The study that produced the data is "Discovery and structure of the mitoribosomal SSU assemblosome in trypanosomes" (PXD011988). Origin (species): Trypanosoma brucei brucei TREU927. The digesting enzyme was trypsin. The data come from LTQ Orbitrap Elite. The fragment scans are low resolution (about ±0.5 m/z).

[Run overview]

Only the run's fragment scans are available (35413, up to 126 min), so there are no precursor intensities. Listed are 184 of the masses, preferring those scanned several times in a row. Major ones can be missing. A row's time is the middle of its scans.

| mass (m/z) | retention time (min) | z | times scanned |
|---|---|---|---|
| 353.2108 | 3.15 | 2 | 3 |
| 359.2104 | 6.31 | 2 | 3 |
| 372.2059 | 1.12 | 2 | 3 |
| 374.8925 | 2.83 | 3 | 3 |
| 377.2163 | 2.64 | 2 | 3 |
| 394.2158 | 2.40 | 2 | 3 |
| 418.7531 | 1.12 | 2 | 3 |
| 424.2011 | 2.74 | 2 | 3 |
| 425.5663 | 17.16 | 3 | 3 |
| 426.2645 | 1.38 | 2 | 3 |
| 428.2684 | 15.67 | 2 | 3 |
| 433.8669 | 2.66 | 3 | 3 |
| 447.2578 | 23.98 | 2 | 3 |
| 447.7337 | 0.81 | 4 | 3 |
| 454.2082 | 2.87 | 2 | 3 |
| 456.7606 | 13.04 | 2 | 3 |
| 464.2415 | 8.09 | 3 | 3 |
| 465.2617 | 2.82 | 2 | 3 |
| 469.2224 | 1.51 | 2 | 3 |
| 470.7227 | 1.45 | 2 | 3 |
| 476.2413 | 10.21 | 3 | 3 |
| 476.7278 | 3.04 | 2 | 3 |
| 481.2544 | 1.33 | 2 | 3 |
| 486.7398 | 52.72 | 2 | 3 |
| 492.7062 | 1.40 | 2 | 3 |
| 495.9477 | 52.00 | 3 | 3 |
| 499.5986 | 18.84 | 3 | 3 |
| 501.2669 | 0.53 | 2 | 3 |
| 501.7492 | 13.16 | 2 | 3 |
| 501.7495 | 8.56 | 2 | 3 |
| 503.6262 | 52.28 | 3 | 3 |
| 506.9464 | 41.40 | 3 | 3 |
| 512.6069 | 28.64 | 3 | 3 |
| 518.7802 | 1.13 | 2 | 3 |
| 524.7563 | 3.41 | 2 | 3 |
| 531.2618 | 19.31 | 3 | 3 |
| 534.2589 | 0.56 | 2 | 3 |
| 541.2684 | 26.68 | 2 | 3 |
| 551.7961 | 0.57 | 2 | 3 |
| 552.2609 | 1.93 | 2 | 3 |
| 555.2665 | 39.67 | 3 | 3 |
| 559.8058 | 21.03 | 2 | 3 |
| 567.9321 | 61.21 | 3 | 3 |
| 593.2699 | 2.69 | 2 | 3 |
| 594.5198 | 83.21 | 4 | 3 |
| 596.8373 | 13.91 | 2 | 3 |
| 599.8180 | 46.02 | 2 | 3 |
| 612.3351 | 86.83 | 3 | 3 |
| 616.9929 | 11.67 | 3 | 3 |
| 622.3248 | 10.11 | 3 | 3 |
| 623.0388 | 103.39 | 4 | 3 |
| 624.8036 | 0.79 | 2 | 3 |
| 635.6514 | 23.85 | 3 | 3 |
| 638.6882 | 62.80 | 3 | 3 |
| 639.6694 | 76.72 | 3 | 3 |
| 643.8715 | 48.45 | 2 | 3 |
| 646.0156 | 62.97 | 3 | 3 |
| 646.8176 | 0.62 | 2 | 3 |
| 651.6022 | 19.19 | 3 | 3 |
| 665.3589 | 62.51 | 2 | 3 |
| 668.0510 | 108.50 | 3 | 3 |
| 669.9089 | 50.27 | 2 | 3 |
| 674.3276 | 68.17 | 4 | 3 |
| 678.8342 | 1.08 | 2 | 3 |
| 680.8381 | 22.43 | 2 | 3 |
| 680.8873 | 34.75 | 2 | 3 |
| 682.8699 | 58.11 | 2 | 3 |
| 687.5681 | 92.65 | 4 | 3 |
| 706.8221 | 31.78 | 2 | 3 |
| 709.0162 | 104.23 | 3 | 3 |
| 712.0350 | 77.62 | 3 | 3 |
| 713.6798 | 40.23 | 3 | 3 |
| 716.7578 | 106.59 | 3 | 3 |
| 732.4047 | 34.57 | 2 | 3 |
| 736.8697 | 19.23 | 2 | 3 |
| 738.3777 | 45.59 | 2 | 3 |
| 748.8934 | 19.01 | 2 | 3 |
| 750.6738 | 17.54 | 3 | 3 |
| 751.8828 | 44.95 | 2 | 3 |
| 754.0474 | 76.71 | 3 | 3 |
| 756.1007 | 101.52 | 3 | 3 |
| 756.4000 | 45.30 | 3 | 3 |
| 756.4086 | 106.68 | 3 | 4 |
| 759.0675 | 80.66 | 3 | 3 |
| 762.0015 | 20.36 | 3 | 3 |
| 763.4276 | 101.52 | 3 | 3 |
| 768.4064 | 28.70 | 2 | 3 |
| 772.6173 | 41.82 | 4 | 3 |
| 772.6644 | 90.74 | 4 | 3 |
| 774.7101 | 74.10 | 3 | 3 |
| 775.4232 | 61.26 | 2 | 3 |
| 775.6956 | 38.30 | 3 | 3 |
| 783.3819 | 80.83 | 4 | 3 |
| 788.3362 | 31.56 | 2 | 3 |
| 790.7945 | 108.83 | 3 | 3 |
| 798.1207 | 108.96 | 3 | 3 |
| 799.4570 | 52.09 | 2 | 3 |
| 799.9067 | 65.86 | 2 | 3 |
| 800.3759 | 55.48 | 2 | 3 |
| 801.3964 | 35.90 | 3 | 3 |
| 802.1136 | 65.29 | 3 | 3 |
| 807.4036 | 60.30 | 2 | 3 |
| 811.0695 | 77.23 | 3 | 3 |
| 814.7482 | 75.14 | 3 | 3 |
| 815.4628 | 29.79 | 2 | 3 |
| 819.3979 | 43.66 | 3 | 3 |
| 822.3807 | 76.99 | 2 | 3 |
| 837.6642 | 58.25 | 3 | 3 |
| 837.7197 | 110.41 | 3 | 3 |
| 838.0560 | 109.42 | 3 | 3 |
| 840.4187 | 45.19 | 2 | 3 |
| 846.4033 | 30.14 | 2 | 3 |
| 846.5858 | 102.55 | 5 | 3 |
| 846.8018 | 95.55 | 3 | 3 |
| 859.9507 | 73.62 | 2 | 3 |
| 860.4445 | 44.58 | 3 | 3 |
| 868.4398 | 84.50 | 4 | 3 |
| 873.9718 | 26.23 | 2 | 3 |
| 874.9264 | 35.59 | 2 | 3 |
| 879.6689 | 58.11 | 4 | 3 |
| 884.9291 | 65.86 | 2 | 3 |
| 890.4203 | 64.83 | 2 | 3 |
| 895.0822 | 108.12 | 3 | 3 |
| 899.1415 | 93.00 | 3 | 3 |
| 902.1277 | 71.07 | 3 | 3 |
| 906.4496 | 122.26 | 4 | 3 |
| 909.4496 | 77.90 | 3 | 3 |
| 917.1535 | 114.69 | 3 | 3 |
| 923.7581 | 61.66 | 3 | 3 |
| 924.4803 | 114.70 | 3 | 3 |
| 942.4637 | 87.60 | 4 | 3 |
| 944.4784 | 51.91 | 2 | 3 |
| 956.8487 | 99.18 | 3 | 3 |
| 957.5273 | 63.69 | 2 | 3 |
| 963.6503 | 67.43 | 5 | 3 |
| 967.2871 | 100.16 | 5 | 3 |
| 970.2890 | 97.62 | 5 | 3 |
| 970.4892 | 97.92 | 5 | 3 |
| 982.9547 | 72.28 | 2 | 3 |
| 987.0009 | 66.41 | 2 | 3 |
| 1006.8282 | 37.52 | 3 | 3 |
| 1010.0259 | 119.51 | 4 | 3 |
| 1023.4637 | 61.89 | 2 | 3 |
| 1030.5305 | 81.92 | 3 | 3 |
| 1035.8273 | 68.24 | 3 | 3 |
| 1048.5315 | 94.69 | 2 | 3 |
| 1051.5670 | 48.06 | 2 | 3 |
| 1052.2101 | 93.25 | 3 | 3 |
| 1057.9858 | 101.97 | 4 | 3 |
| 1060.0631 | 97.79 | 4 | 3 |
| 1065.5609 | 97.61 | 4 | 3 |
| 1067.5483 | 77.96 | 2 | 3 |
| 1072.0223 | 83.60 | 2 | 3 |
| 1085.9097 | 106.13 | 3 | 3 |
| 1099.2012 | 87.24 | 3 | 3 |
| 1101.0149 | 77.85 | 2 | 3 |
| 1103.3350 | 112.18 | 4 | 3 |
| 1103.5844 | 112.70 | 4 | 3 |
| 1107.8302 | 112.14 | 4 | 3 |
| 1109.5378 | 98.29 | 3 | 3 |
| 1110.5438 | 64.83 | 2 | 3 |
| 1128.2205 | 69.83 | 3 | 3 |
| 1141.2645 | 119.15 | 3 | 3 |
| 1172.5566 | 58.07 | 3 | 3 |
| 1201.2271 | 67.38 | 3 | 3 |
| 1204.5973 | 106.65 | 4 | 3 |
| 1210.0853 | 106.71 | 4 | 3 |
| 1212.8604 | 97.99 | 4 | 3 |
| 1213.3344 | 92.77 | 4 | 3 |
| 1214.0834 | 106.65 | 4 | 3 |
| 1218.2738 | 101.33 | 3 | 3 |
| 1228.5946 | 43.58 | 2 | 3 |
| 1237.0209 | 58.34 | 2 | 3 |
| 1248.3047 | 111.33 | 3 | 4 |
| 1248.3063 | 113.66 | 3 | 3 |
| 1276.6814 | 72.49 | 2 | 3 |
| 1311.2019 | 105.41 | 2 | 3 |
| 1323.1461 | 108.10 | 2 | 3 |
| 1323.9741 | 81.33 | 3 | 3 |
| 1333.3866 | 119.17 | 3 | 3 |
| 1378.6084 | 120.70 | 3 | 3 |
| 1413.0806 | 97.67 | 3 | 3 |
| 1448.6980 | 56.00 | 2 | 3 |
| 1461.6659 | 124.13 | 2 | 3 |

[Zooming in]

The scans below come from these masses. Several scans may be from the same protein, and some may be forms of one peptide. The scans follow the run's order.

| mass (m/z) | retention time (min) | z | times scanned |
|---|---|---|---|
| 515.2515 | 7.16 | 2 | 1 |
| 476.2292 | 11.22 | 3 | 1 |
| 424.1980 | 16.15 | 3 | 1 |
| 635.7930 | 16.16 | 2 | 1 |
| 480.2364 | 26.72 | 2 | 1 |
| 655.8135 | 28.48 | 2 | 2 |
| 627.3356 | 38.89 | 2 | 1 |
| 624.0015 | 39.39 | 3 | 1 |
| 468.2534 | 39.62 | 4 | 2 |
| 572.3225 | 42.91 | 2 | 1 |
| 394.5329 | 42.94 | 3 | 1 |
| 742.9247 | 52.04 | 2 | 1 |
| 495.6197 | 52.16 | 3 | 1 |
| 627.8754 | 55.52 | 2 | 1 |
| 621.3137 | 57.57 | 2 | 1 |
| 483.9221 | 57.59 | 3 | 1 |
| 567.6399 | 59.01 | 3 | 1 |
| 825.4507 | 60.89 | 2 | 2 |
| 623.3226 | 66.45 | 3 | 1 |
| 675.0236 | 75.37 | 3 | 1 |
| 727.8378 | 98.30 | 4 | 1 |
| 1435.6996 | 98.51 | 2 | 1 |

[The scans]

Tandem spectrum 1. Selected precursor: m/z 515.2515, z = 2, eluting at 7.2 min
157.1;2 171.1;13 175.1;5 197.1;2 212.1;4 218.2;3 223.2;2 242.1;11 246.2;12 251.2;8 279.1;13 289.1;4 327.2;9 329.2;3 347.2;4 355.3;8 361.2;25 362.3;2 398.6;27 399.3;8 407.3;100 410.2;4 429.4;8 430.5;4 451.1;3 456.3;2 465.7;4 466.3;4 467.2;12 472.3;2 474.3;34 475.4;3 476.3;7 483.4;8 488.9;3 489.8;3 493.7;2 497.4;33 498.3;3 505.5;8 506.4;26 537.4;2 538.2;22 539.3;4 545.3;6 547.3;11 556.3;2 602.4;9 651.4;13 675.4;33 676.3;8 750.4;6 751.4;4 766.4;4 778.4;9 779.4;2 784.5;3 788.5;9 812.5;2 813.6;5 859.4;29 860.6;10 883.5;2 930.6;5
Proposed peptide: ESPNGALDAR
Certainty: 0.99
Also possible: nothing close
Assigned peaks: 407.3 [y8 2+] | 474.3 [y4] | 506.4 [precursor-H2O 2+] | 361.2 [y3] | 538.2 [b6-H2O] | 651.4 [b7-H2O] | 246.2 [y2] | 467.2 [b5-H2O] | 602.4 [y6] | 545.3 [y5] | 813.6 [y8] | 175.1 [y1] | 410.2 [b4-H2O] | 766.4 [b8-H2O] | 475.4 [y4 13C] | 784.5 [b8] | 157.1 [y1-H2O] | 362.3 [y3 13C] | 456.3 [y4-H2O] | 883.5 [y9-NH3] | 556.3 [b6]

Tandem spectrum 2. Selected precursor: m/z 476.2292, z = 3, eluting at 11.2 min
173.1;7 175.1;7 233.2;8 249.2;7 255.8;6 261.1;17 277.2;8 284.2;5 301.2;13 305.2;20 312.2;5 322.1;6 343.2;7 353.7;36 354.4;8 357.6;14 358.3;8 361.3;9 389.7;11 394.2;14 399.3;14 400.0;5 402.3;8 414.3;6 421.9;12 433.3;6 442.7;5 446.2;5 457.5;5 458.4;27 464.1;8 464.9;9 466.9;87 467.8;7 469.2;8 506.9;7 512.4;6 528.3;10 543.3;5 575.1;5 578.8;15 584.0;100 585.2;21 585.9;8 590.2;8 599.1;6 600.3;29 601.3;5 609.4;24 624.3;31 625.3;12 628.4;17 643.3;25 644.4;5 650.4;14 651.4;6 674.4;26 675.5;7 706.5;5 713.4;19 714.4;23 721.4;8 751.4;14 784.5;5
Proposed peptide: RAWEGLADESHR
Certainty: 0.90
Also possible: nothing close
Assigned peaks: 600.3 [b5 or y10 2+] | 643.3 [y5] | 714.4 [y6] | 713.4 [b6] | 357.6 [b6 2+ or y6 2+] | 399.3 [y3] | 528.3 [y4] | 175.1 [y1] | 322.1 [y5 2+] | 442.7 [y8 2+] | 543.3 [b4] | 784.5 [b7] | 312.2 [y2] | 644.4 [y5 13C]

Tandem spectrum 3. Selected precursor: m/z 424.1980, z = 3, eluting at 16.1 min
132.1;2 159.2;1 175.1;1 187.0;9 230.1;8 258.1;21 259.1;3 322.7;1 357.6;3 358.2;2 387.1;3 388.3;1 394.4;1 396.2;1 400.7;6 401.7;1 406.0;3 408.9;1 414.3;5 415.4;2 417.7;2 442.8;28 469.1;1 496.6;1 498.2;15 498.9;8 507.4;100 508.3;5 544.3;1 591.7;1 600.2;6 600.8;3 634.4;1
Proposed peptide: AWEGLADESHR
Certainty: 0.99
Also possible: nothing close
Assigned peaks: 507.4 [y9 2+] | 442.8 [y8 2+] | 258.1 [b2] | 498.2 [y9-H2O 2+] | 230.1 [a2] | 400.7 [y10 3+] | 600.2 [y10 2+] | 414.3 [y7 2+] | 387.1 [b3] | 357.6 [y6 2+] | 388.3 [b3 13C]

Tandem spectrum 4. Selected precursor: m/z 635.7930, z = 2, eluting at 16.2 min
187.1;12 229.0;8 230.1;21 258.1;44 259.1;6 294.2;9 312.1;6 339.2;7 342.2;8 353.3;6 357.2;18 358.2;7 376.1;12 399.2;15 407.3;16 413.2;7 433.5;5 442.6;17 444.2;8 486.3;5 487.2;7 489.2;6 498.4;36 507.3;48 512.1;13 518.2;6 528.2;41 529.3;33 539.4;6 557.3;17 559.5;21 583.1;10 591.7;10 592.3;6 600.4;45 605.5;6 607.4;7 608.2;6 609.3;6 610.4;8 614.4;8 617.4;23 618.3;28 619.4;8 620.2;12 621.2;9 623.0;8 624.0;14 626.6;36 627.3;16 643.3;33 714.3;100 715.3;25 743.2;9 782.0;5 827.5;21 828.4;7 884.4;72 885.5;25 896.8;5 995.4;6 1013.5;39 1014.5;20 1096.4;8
The same neutral mass as scan 3, at another charge and at about the same time. Recurring here: scan 3's b2, y9 2+ and y10 2+.
Proposed peptide: AWEGLADESHR
Certainty: 0.99
Also possible: nothing close
Assigned peaks: 714.3 [y6] | 884.4 [y8] | 507.3 [y9 2+] | 600.4 [y10 2+] | 258.1 [b2] | 528.2 [y4] | 1013.5 [y9] | 626.6 [precursor-H2O 2+] | 498.4 [y9-H2O 2+] | 643.3 [y5] | 885.5 [y8 13C] | 715.3 [y6 13C] | 827.5 [y7] | 230.1 [a2] | 1014.5 [y9 13C] | 557.3 [b5] | 399.2 [y3] | 743.2 [b7] | 294.2 [y2-H2O] | 610.4 [b6-H2O] | 444.2 [b4] | 1096.4 [b10] | 828.4 [y7 13C] | 995.4 [y9-H2O] | 539.4 [b5-H2O] | 312.1 [y2]

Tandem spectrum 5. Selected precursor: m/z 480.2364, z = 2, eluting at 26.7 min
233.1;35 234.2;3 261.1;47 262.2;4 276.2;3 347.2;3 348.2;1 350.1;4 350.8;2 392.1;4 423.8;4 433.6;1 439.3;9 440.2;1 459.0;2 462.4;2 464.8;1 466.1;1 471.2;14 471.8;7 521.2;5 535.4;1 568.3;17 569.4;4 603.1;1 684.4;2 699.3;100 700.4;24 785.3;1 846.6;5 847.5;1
Proposed peptide: LFMEYTR
Certainty: 0.99
Also possible: nothing close
Assigned peaks: 699.3 [y5] | 261.1 [b2] | 233.1 [a2] | 700.4 [y5 13C] | 568.3 [y4] | 471.2 [precursor-H2O 2+] | 439.3 [y3] | 846.6 [y6] | 521.2 [b4] | 423.8 [y6 2+] | 350.1 [y5 2+] | 392.1 [b3] | 569.4 [y4 13C] | 276.2 [y2] | 847.5 [y6 13C] | 440.2 [y3 13C]

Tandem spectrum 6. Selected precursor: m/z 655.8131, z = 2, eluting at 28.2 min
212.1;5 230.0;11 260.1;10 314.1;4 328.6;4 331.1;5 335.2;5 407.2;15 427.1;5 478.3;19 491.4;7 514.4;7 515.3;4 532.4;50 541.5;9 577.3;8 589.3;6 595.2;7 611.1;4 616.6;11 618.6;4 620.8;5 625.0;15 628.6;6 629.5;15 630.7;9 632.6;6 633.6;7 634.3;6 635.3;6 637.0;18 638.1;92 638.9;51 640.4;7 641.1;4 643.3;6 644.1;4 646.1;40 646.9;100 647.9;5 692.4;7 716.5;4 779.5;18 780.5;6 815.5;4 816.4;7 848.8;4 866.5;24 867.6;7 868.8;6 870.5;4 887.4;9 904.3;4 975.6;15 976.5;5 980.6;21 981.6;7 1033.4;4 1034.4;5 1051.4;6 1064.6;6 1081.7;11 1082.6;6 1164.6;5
Proposed peptide: DNTNSSDVAFLK
Certainty: 0.99
Also possible: nothing close
Assigned peaks: 646.9 [precursor-H2O 2+] | 532.4 [b5] | 866.5 [y8] | 980.6 [y9] | 478.3 [y4] | 779.5 [y7] | 407.2 [y3] | 1081.7 [y10] | 230.0 [b2] | 260.1 [y2] | 887.4 [b9-NH3] | 541.5 [y10 2+] | 577.3 [y5] | 816.4 [b8-NH3] | 867.6 [y8 13C] | 981.6 [y9 13C] | 692.4 [y6] | 780.5 [y7 13C] | 1051.4 [b10] | 1082.6 [y10 13C] | 331.1 [b3] | 427.1 [b4-H2O] | 1164.6 [b11] | 1034.4 [b10-NH3] | 212.1 [b2-H2O] | 314.1 [b3-NH3] | 1033.4 [b10-H2O] | 904.3 [b9]

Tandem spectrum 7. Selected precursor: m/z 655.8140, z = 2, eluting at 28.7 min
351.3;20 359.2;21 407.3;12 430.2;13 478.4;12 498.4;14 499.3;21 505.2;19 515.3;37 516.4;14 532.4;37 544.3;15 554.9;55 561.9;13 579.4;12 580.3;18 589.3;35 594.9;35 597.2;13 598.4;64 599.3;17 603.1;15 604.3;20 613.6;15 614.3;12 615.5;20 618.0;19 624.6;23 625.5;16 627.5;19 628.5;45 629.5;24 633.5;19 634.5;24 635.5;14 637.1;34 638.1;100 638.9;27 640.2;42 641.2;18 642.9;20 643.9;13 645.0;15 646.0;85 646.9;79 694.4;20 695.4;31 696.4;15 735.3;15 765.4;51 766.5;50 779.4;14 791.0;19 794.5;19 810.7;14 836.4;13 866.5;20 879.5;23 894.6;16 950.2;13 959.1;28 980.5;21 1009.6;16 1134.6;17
The same precursor as scan 6. Shared peaks include that scan's b5, y3, y4, y7, y8 and y9.
Proposed peptide: DNTNSSDVAFLK
Certainty: 0.98
Also possible: nothing close
Assigned peaks: 598.4 [y11 2+] | 515.3 [b5-NH3] | 532.4 [b5] | 980.5 [y9] | 866.5 [y8] | 779.4 [y7] | 516.4 [b5-NH3 13C] | 478.4 [y4] | 407.3 [y3]

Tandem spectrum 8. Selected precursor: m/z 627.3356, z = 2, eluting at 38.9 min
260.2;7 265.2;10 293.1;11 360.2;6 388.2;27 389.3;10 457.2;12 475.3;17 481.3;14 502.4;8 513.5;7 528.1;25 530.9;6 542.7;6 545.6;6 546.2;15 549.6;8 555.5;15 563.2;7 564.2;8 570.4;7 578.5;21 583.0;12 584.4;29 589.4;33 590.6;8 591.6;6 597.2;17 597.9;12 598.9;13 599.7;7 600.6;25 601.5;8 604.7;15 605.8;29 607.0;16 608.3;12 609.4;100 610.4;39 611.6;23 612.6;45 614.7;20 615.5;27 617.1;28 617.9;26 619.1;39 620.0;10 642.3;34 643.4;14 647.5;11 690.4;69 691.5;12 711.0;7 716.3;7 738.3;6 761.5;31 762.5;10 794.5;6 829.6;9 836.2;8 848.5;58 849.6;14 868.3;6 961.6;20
Proposed peptide: EYLSATSLELK
Certainty: 0.99
Also possible: nothing close
Assigned peaks: 690.4 [y6] | 848.5 [y8] | 589.4 [y5] | 761.5 [y7] | 388.2 [b3-H2O] | 961.6 [y9] | 475.3 [b4-H2O] | 546.2 [b5-H2O] | 849.6 [y8 13C] | 481.3 [y9 2+] | 691.5 [y6 13C] | 293.1 [b2] | 762.5 [y7 13C] | 265.2 [a2] | 389.3 [y3] | 564.2 [b5] | 590.6 [y5 13C] | 502.4 [y4] | 260.2 [y2]

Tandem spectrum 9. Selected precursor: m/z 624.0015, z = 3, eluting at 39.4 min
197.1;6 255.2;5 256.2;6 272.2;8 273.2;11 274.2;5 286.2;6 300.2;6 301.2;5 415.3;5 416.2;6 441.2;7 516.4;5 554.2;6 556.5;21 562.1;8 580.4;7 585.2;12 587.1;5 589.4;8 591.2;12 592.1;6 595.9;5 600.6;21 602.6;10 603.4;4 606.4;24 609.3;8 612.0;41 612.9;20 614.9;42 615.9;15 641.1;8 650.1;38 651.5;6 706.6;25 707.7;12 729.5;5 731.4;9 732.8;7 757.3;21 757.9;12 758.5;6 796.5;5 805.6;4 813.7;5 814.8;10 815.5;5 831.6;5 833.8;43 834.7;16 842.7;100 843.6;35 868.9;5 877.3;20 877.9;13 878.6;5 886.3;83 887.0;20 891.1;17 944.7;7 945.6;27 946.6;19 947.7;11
Proposed peptide: VSGNTLVNDLVHHLSHK
Certainty: 0.99
Also possible: nothing close
Assigned peaks: 842.7 [y15 2+] | 886.3 [y16 2+] | 650.1 [y11 2+] | 706.6 [y12 2+] | 757.3 [y13 2+] | 600.6 [y10 2+] | 591.2 [y16 3+ or y10-H2O 2+] | 441.2 [b5-H2O] | 554.2 [b6-H2O]

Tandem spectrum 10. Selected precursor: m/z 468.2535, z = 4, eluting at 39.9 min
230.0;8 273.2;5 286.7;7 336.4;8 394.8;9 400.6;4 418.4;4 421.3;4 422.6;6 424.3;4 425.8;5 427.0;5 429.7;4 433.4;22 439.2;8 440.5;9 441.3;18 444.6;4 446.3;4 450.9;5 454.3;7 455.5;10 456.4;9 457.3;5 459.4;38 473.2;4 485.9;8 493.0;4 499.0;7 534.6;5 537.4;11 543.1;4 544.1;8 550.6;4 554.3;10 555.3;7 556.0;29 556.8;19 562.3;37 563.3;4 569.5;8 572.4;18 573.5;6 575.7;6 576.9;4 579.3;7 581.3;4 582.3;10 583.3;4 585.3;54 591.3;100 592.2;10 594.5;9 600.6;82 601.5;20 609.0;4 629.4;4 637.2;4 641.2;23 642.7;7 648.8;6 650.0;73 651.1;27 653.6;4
Proposed peptide: VSGNTLVNDLVHHLSHK
Certainty: 0.99
Also possible: nothing close
Assigned peaks: 591.3 [y16 3+] | 600.6 [y10 2+] | 650.0 [y11 2+] | 459.4 [b5] | 562.3 [y15 3+] | 556.8 [b11 2+] | 441.3 [b5-H2O] | 572.4 [b6] | 554.3 [b6-H2O] | 573.5 [b6 13C]

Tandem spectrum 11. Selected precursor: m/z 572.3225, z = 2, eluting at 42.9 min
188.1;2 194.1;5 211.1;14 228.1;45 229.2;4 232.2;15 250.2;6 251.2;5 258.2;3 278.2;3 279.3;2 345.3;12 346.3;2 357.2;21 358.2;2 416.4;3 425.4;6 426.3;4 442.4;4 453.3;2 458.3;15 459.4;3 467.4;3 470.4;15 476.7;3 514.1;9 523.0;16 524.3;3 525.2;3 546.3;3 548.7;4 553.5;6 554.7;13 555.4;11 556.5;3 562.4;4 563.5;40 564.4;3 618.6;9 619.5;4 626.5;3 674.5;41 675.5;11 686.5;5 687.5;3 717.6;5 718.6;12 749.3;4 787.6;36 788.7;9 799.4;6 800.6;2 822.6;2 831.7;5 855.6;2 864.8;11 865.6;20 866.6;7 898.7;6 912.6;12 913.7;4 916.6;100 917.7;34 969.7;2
Proposed peptide: VQELTDLLGR
Certainty: 0.99
Also possible: nothing close
Assigned peaks: 916.6 [y8] | 228.1 [b2] | 674.5 [y6] | 563.5 [precursor-H2O 2+] | 787.6 [y7] | 917.7 [y8 13C] | 357.2 [b3] | 523.0 [y9 2+] | 458.3 [y4] | 232.2 [y2] | 470.4 [b4] | 211.1 [b2-NH3] | 912.6 [b8] | 345.3 [y3] | 675.5 [y6 13C] | 514.1 [y9-H2O 2+] | 788.7 [y7 13C] | 799.4 [b7] | 686.5 [b6] | 913.7 [b8 13C] | 459.4 [y4 13C] | 453.3 [b4-NH3] | 800.6 [b7 13C] | 969.7 [b9] | 358.2 [b3 13C]

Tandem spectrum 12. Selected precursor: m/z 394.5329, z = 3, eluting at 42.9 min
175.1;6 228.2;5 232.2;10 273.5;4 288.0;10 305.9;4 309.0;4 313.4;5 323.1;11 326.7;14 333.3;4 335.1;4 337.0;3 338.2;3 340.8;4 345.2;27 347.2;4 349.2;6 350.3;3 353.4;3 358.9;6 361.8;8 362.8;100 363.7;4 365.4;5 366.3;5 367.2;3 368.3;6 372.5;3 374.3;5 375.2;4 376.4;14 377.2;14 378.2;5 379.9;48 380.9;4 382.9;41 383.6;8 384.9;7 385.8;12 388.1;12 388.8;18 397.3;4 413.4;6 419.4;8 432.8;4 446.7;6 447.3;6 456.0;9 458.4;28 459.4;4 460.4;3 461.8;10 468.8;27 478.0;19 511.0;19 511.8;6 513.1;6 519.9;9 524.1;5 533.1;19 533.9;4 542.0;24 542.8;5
Relative to scan 11, this peptide measures about 37.95 Da heavier. Recurring here: scan 11's b2, y2, y3 and y4. Shifted by that mass, divided by the ion's charge: that scan's y9 2+ to 542.0.
Proposed peptide: VQELTDLLGR, carrying a calcium ion in place of two protons (+37.947 Da) at an undetermined site
Certainty: 0.90
Also possible: nothing close
Assigned peaks: 362.8 [b6 2+] | 458.4 [y4] | 345.2 [y3] | 542.0 [y9 2+] | 478.0 [y8 2+] | 388.8 [precursor-H2O 3+] | 232.2 [y2] | 175.1 [y1] | 228.2 [b2] | 459.4 [y4 13C]

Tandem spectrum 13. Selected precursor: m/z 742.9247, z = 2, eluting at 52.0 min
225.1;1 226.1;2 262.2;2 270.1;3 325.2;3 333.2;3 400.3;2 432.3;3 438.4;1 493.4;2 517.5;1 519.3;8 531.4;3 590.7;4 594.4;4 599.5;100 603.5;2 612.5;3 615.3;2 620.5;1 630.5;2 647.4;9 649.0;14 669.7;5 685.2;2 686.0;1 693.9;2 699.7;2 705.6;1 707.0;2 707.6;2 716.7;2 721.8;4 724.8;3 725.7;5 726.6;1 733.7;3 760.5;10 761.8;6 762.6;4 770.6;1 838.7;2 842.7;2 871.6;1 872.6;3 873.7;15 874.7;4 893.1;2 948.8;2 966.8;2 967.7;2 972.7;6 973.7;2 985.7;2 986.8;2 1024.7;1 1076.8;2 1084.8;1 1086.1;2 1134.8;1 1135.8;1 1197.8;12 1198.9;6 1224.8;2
Proposed peptide: TSVPQVLLQSVASR
Certainty: 0.99
Also possible: nothing close
Assigned peaks: 599.5 [y11 2+] | 873.7 [y8] | 649.0 [y12 2+] | 1197.8 [y11] | 760.5 [y7] | 647.4 [y6] | 519.3 [y5] | 1198.9 [y11 13C] | 972.7 [y9] | 725.7 [b7] | 874.7 [y8 13C] | 594.4 [b6-H2O] | 333.2 [y3] | 270.1 [b3-H2O] | 432.3 [y4] | 612.5 [b6] | 973.7 [y9 13C] | 838.7 [b8] | 630.5 [y6-NH3] | 726.6 [b7 13C]

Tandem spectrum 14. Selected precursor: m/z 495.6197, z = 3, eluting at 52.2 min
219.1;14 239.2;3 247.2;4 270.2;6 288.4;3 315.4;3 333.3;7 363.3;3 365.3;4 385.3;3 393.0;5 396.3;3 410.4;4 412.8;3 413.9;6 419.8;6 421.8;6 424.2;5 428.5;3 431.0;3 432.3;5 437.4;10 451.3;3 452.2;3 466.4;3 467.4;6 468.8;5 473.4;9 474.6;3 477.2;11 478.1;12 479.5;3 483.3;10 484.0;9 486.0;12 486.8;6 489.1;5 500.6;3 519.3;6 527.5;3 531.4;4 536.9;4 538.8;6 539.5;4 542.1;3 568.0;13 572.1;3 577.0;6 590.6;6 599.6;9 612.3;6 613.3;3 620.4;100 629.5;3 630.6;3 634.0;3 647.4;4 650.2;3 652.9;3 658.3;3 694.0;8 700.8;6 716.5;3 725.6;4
Same neutral mass as scan 13, in a different charge state and at about the same time. The peaks in common include scan 13's b7, y3, y4, y5 and y11 2+.
Proposed peptide: TSVPQVLLQSVASR
Certainty: 0.99
Also possible: nothing close
Assigned peaks: 568.0 [b11-H2O 2+] | 478.1 [y9-H2O 2+ or y9-NH3 2+] | 437.4 [y8 2+] | 599.6 [y11 2+] | 484.0 [b9 2+] | 333.3 [y3] | 519.3 [y5] | 432.3 [y4] | 725.6 [b7] | 385.3 [b4]

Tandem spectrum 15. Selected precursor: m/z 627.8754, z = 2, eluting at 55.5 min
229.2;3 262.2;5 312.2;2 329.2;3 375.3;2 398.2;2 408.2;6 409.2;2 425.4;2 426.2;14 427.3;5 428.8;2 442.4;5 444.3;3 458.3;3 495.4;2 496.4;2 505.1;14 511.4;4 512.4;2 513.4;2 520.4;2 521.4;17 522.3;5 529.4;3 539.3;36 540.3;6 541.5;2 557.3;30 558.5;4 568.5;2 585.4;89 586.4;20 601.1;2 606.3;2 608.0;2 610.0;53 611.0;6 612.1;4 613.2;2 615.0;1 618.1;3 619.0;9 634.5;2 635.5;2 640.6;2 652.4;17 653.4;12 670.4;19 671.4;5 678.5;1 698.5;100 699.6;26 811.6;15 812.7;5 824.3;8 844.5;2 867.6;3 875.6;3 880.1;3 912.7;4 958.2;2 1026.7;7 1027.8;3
Proposed peptide: EVNTLLPLLSR
Certainty: 0.99
Also possible: nothing close
Assigned peaks: 698.5 [y6] | 585.4 [y5] | 539.3 [b5-H2O] | 557.3 [b5] | 699.6 [y6 13C] | 586.4 [y5 13C] | 670.4 [b6] | 652.4 [b6-H2O] | 811.6 [y7] | 505.1 [y9-H2O 2+] | 426.2 [b4-H2O] | 619.0 [precursor-H2O 2+] | 1026.7 [y9] | 812.7 [y7 13C] | 262.2 [y2] | 671.4 [b6 13C] | 558.5 [b5 13C] | 912.7 [y8] | 444.3 [b4] | 229.2 [b2] | 1027.8 [y9 13C] | 529.4 [a5] | 375.3 [y3]

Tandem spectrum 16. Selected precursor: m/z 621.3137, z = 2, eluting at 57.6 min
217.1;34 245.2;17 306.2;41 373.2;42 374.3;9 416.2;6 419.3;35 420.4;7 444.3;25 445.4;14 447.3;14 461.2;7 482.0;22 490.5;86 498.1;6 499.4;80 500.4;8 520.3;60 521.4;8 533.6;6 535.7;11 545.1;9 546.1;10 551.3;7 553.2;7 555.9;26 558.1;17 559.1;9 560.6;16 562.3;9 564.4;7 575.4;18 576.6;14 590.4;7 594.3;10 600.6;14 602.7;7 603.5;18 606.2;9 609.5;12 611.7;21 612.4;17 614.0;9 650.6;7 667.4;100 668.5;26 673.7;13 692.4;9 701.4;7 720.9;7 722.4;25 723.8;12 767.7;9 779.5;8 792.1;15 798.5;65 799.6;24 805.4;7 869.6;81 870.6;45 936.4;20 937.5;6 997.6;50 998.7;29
Proposed peptide: MLQAMFTLMR
Certainty: 0.99
Also possible: nothing close
Assigned peaks: 667.4 [y5] | 869.6 [y7] | 499.4 [y8 2+] | 798.5 [y6] | 520.3 [y4] | 997.6 [y8] | 870.6 [y7 13C] | 373.2 [b3] | 306.2 [y2] | 419.3 [y3] | 217.1 [a2] | 998.7 [y8 13C] | 555.9 [y9 2+] | 668.5 [y5 13C] | 722.4 [b6] | 444.3 [b4] | 799.6 [y6 13C] | 575.4 [b5] | 245.2 [b2] | 374.3 [b3 13C] | 521.4 [y4 13C] | 805.4 [b7-H2O] | 420.4 [y3 13C] | 416.2 [a4]

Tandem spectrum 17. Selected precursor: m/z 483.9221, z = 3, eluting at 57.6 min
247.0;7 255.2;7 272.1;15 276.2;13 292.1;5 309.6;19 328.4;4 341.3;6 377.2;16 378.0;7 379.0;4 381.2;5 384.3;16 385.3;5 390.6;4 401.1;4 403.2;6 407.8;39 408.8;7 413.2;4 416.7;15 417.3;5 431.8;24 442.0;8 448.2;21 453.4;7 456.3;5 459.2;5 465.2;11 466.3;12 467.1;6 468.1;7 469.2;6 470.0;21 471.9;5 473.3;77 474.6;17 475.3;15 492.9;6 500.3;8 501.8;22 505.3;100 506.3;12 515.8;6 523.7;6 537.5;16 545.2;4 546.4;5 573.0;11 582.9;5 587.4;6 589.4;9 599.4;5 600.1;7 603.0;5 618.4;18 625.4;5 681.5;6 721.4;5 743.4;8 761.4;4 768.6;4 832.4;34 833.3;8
Proposed peptide: VFNAIDTAIGAAMR
Certainty: 0.99
Also possible: nothing close
Assigned peaks: 505.3 [y5] | 473.3 [b9 2+] | 407.8 [b8-H2O 2+] | 832.4 [b8] | 501.8 [b10 2+] | 448.2 [y4] | 309.6 [y6 2+] | 618.4 [y6] | 377.2 [y3] | 537.5 [b11 2+] | 416.7 [b8 2+] | 506.3 [y5 13C] | 573.0 [b12 2+] | 833.3 [b8 13C] | 743.4 [b7-H2O] | 453.4 [y9 2+] | 381.2 [b7 2+] | 761.4 [b7]

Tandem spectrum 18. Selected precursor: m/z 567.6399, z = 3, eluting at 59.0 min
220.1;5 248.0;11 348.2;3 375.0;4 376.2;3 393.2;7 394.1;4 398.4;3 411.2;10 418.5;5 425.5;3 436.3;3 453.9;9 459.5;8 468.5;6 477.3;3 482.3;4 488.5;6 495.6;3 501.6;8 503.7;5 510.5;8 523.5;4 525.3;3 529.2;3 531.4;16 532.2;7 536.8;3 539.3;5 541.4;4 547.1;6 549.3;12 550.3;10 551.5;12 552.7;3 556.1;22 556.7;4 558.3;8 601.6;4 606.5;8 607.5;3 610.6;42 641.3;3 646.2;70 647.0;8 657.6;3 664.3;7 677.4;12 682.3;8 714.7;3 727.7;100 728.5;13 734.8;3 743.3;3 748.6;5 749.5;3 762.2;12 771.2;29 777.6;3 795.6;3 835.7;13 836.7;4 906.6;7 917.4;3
Proposed peptide: C[+57.0215]SYASLLASAAFALKK
Certainty: 0.99
Also possible: nothing close
Assigned peaks: 727.7 [y14 2+] | 646.2 [y13 2+] | 610.6 [y12 2+] | 771.2 [y15 2+] | 835.7 [y8] | 677.4 [y6] | 762.2 [y15-H2O 2+] | 248.0 [b2] | 411.2 [b3] | 453.9 [y9 2+] | 510.5 [y10 2+] | 459.5 [y4] | 501.6 [y10-H2O 2+] | 606.5 [y5] | 682.3 [b6] | 906.6 [y9] | 393.2 [b3-H2O] | 748.6 [y7] | 418.5 [y8 2+] | 836.7 [y8 13C] | 482.3 [b4] | 749.5 [y7 13C] | 795.6 [b7] | 607.5 [y5 13C]

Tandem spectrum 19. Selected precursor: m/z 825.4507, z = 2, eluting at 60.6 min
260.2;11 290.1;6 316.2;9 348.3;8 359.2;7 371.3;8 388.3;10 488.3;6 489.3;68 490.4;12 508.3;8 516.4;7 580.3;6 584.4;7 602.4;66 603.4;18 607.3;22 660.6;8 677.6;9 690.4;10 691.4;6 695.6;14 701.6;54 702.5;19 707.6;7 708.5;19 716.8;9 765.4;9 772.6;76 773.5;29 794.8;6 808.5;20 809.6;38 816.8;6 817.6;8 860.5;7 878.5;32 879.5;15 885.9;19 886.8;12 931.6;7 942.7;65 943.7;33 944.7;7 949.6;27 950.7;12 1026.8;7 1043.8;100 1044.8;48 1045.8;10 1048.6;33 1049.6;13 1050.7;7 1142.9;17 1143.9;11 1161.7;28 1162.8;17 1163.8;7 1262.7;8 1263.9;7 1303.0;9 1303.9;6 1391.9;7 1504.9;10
Proposed peptide: FAEC[+57.0215]VTGLAVLTQIK
Certainty: 0.99
Also possible: nothing close
Assigned peaks: 1043.8 [y10] | 772.6 [y7] | 489.3 [y4] | 602.4 [y5] | 942.7 [y9] | 701.6 [y6] | 1044.8 [y10 13C] | 1048.6 [b10] | 943.7 [y9 13C] | 878.5 [b8] | 773.5 [y7 13C] | 1161.7 [b11] | 949.6 [b9] | 607.3 [b5] | 885.9 [y8] | 702.5 [y6 13C] | 708.5 [b6] | 603.4 [y5 13C] | 1142.9 [y11] | 1162.8 [b11 13C] | 879.5 [b8 13C] | 1049.6 [b10 13C] | 950.7 [b9 13C] | 490.4 [y4 13C] | 886.8 [y8 13C] | 1143.9 [y11 13C] | 260.2 [y2] | 690.4 [b6-H2O] | 388.3 [y3] | 716.8 [y13 2+] | 1303.0 [y12] | 765.4 [b7] | 508.3 [b4] | 348.3 [b3] | 1262.7 [b12] | 371.3 [y3-NH3] | 1026.8 [y10-NH3] | 1263.9 [b12 13C] | 860.5 [b8-H2O] | 931.6 [b9-H2O] | 707.6 [y13-H2O 2+] | 1303.9 [y12 13C] | 816.8 [precursor-H2O 2+]

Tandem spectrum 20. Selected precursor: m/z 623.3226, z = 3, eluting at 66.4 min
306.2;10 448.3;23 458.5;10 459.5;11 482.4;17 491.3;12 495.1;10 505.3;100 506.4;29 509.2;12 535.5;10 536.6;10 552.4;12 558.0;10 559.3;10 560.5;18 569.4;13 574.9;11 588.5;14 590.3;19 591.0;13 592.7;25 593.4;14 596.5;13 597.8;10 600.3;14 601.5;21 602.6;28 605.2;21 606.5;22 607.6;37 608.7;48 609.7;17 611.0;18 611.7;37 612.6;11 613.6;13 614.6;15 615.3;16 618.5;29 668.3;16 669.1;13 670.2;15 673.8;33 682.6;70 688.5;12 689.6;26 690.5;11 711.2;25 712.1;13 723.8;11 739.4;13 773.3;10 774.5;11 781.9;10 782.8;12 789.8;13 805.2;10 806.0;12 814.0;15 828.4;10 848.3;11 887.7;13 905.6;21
Relative to scan 17, this peptide measures about 418.20 Da heavier. The peaks in common include scan 17's y4, y5 and y6. Shifted by that mass, divided by the ion's charge: scan 17's b9 2+ to 682.6 (b12 2+ here), b10 2+ to 711.2 (b13 2+ here).
Proposed peptide: FDRVFNAIDTAIGAAMR
Certainty: 0.75
Also possible: nothing close
Assigned peaks: 505.3 [y5] | 682.6 [b12 2+] | 506.4 [y5 13C] | 618.5 [y6] | 602.6 [y12 2+] | 711.2 [b13 2+] | 448.3 [y4] | 601.5 [y6-NH3] | 905.6 [y9] | 482.4 [b8 2+] | 306.2 [y2]

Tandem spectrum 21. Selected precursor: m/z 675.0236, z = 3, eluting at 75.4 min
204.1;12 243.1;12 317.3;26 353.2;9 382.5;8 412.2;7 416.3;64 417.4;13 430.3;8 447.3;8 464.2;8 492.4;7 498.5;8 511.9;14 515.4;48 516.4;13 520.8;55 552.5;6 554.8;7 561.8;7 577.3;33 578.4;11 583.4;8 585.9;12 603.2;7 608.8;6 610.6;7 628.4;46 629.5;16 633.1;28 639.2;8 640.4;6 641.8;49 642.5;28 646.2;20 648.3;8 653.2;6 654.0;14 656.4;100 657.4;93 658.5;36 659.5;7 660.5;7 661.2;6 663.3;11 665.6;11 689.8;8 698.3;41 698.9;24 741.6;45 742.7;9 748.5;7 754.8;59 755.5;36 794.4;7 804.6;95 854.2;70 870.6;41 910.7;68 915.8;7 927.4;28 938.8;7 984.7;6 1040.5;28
Proposed peptide: NHEEC[+57.0215]EQLLELLVVLGK
Certainty: 0.99
Also possible: nothing close
Assigned peaks: 804.6 [b13 2+] | 854.2 [b14 2+] | 910.7 [b15 2+] | 416.3 [y4] | 754.8 [b12 2+] | 520.8 [b8 2+] | 641.8 [b10 2+] | 515.4 [y5] | 628.4 [y6] | 741.6 [y7] | 870.6 [y8] | 698.3 [b11 2+] | 577.3 [b9 2+] | 927.4 [b7] | 1040.5 [b8] | 317.3 [y3] | 629.5 [y6 13C] | 511.9 [b8-H2O 2+] | 516.4 [y5 13C] | 417.4 [y4 13C] | 204.1 [y2] | 353.2 [a3] | 742.7 [y7 13C] | 464.2 [b7 2+] | 498.5 [y5-NH3] | 748.5 [y13-H2O 2+] | 653.2 [b5-NH3]

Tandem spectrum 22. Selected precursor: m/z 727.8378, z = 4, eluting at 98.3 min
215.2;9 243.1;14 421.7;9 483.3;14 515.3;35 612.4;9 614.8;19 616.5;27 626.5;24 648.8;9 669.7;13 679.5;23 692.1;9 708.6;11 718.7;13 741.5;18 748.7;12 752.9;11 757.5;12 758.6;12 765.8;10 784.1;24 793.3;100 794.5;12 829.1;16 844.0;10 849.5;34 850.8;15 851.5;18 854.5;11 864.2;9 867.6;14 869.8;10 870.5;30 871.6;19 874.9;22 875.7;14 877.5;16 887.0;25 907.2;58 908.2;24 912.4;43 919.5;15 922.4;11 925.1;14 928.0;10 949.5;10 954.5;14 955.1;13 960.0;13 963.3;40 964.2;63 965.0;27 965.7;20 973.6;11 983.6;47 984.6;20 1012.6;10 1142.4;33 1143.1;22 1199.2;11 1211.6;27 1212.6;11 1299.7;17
Proposed peptide: HNC[+57.0215]TLDELLDLAEGLAAC[+57.0215]EMVPSALK + a potassium ion in place of a proton (+37.956 Da) (site open)
Certainty: 0.40
Also possible: nothing close
Assigned peaks: 793.3 [y15 2+] | 907.2 [y17 2+] | 983.6 [b8] | 912.4 [y8] | 963.3 [y18 2+] | 515.3 [y5] | 849.5 [y16 2+] | 1142.4 [y21 2+] | 870.5 [b7] | 1211.6 [b10] | 626.5 [b5] | 984.6 [b8 13C] | 871.6 [b7 13C] | 741.5 [b6] | 757.5 [y14 2+] | 1212.6 [b10 13C]

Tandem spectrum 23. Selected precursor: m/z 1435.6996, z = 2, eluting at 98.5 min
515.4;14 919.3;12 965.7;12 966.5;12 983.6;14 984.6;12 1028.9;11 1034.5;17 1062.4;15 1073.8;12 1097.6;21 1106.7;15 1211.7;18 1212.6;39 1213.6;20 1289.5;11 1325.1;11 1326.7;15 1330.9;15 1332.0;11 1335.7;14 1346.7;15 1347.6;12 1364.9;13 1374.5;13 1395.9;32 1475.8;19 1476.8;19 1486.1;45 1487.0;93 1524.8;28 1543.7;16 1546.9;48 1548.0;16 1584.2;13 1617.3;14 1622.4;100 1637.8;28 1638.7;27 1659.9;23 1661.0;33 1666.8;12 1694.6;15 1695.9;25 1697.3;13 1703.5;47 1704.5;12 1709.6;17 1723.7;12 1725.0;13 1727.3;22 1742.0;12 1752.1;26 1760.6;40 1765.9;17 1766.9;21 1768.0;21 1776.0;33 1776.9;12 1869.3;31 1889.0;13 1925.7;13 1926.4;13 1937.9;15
Proposed peptide: HNC[+57.0215]TLDELLDLAEGLAAC[+57.0215]EMVPSALK
Certainty: 0.90
Also possible: nothing close
Assigned peaks: 1546.9 [y15] | 1395.9 [b12] | 1524.8 [b13] | 1659.9 [y16] | 1766.9 [b16 13C] | 1476.8 [y14 13C] | 1475.8 [y14] | 1211.7 [b10] | 1765.9 [b16] | 1034.5 [y9] | 1548.0 [y15 13C] | 1346.7 [y13] | 515.4 [y5] | 983.6 [b8] | 1347.6 [y13 13C]

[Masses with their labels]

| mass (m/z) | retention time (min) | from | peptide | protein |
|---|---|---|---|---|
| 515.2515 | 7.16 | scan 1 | ESPNGALDAR | Uncharacterized protein (Q38E61) |
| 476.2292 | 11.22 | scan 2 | RAWEGLADESHR | Uncharacterized protein (Q38E61) |
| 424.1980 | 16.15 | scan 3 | AWEGLADESHR | Uncharacterized protein (Q38E61) |
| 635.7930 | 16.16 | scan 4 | AWEGLADESHR | Uncharacterized protein (Q38E61) |
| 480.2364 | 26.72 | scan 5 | LFMEYTR | Uncharacterized protein (Q38E61) |
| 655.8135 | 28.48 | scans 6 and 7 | DNTNSSDVAFLK | Uncharacterized protein (Q38E61) |
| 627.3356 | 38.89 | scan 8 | EYLSATSLELK | Uncharacterized protein (Q38E61) |
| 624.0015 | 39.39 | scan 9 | VSGNTLVNDLVHHLSHK | Uncharacterized protein (Q38E61) |
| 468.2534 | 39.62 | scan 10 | VSGNTLVNDLVHHLSHK | Uncharacterized protein (Q38E61) |
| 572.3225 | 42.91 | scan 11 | VQELTDLLGR | Uncharacterized protein (Q38E61) |
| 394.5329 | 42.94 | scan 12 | VQELTDLLGR plus a calcium ion in place of two protons (+37.947 Da), site not determined | Uncharacterized protein (Q38E61) |
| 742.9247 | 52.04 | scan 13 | TSVPQVLLQSVASR | Uncharacterized protein (Q38E61) |
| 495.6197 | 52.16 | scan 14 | TSVPQVLLQSVASR | Uncharacterized protein (Q38E61) |
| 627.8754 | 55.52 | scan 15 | EVNTLLPLLSR | Uncharacterized protein (Q38E61) |
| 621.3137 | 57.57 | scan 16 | MLQAMFTLMR | Uncharacterized protein (Q38E61) |
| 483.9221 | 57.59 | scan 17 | VFNAIDTAIGAAMR | Uncharacterized protein (Q38E61) |
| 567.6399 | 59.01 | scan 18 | C[+57.0215]SYASLLASAAFALKK | Uncharacterized protein (Q38E61) |
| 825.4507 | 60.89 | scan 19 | FAEC[+57.0215]VTGLAVLTQIK | Uncharacterized protein (Q38E61) |
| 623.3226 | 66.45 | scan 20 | FDRVFNAIDTAIGAAMR (uncertain) | Uncharacterized protein (Q38E61), if the peptide is right |
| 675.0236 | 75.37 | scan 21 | NHEEC[+57.0215]EQLLELLVVLGK | Uncharacterized protein (Q38E61) |
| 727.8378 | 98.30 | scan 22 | HNC[+57.0215]TLDELLDLAEGLAAC[+57.0215]EMVPSALK plus a potassium ion in place of a proton (+37.956 Da), site not determined (only a guess) | Uncharacterized protein (Q38E61), if the peptide is right |
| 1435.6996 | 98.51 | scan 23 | HNC[+57.0215]TLDELLDLAEGLAAC[+57.0215]EMVPSALK | Uncharacterized protein (Q38E61) |

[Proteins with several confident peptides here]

- Scans 1, 2, 3, 4, 5, 6, 7, 8, 9, 10, 11, 12, 13, 14, 15, 16, 17, 18, 19, 21 and 23: 16 peptides of Uncharacterized protein (Tb09.211.0950, Q38E61). These scans cover residues 519-535, 547-557, 561-570, 574-613, 636-659, 685-701, 731-746, 750-768, 778-815 and 822-831 of its 966 residues. Scans 20 and 22 may belong here too.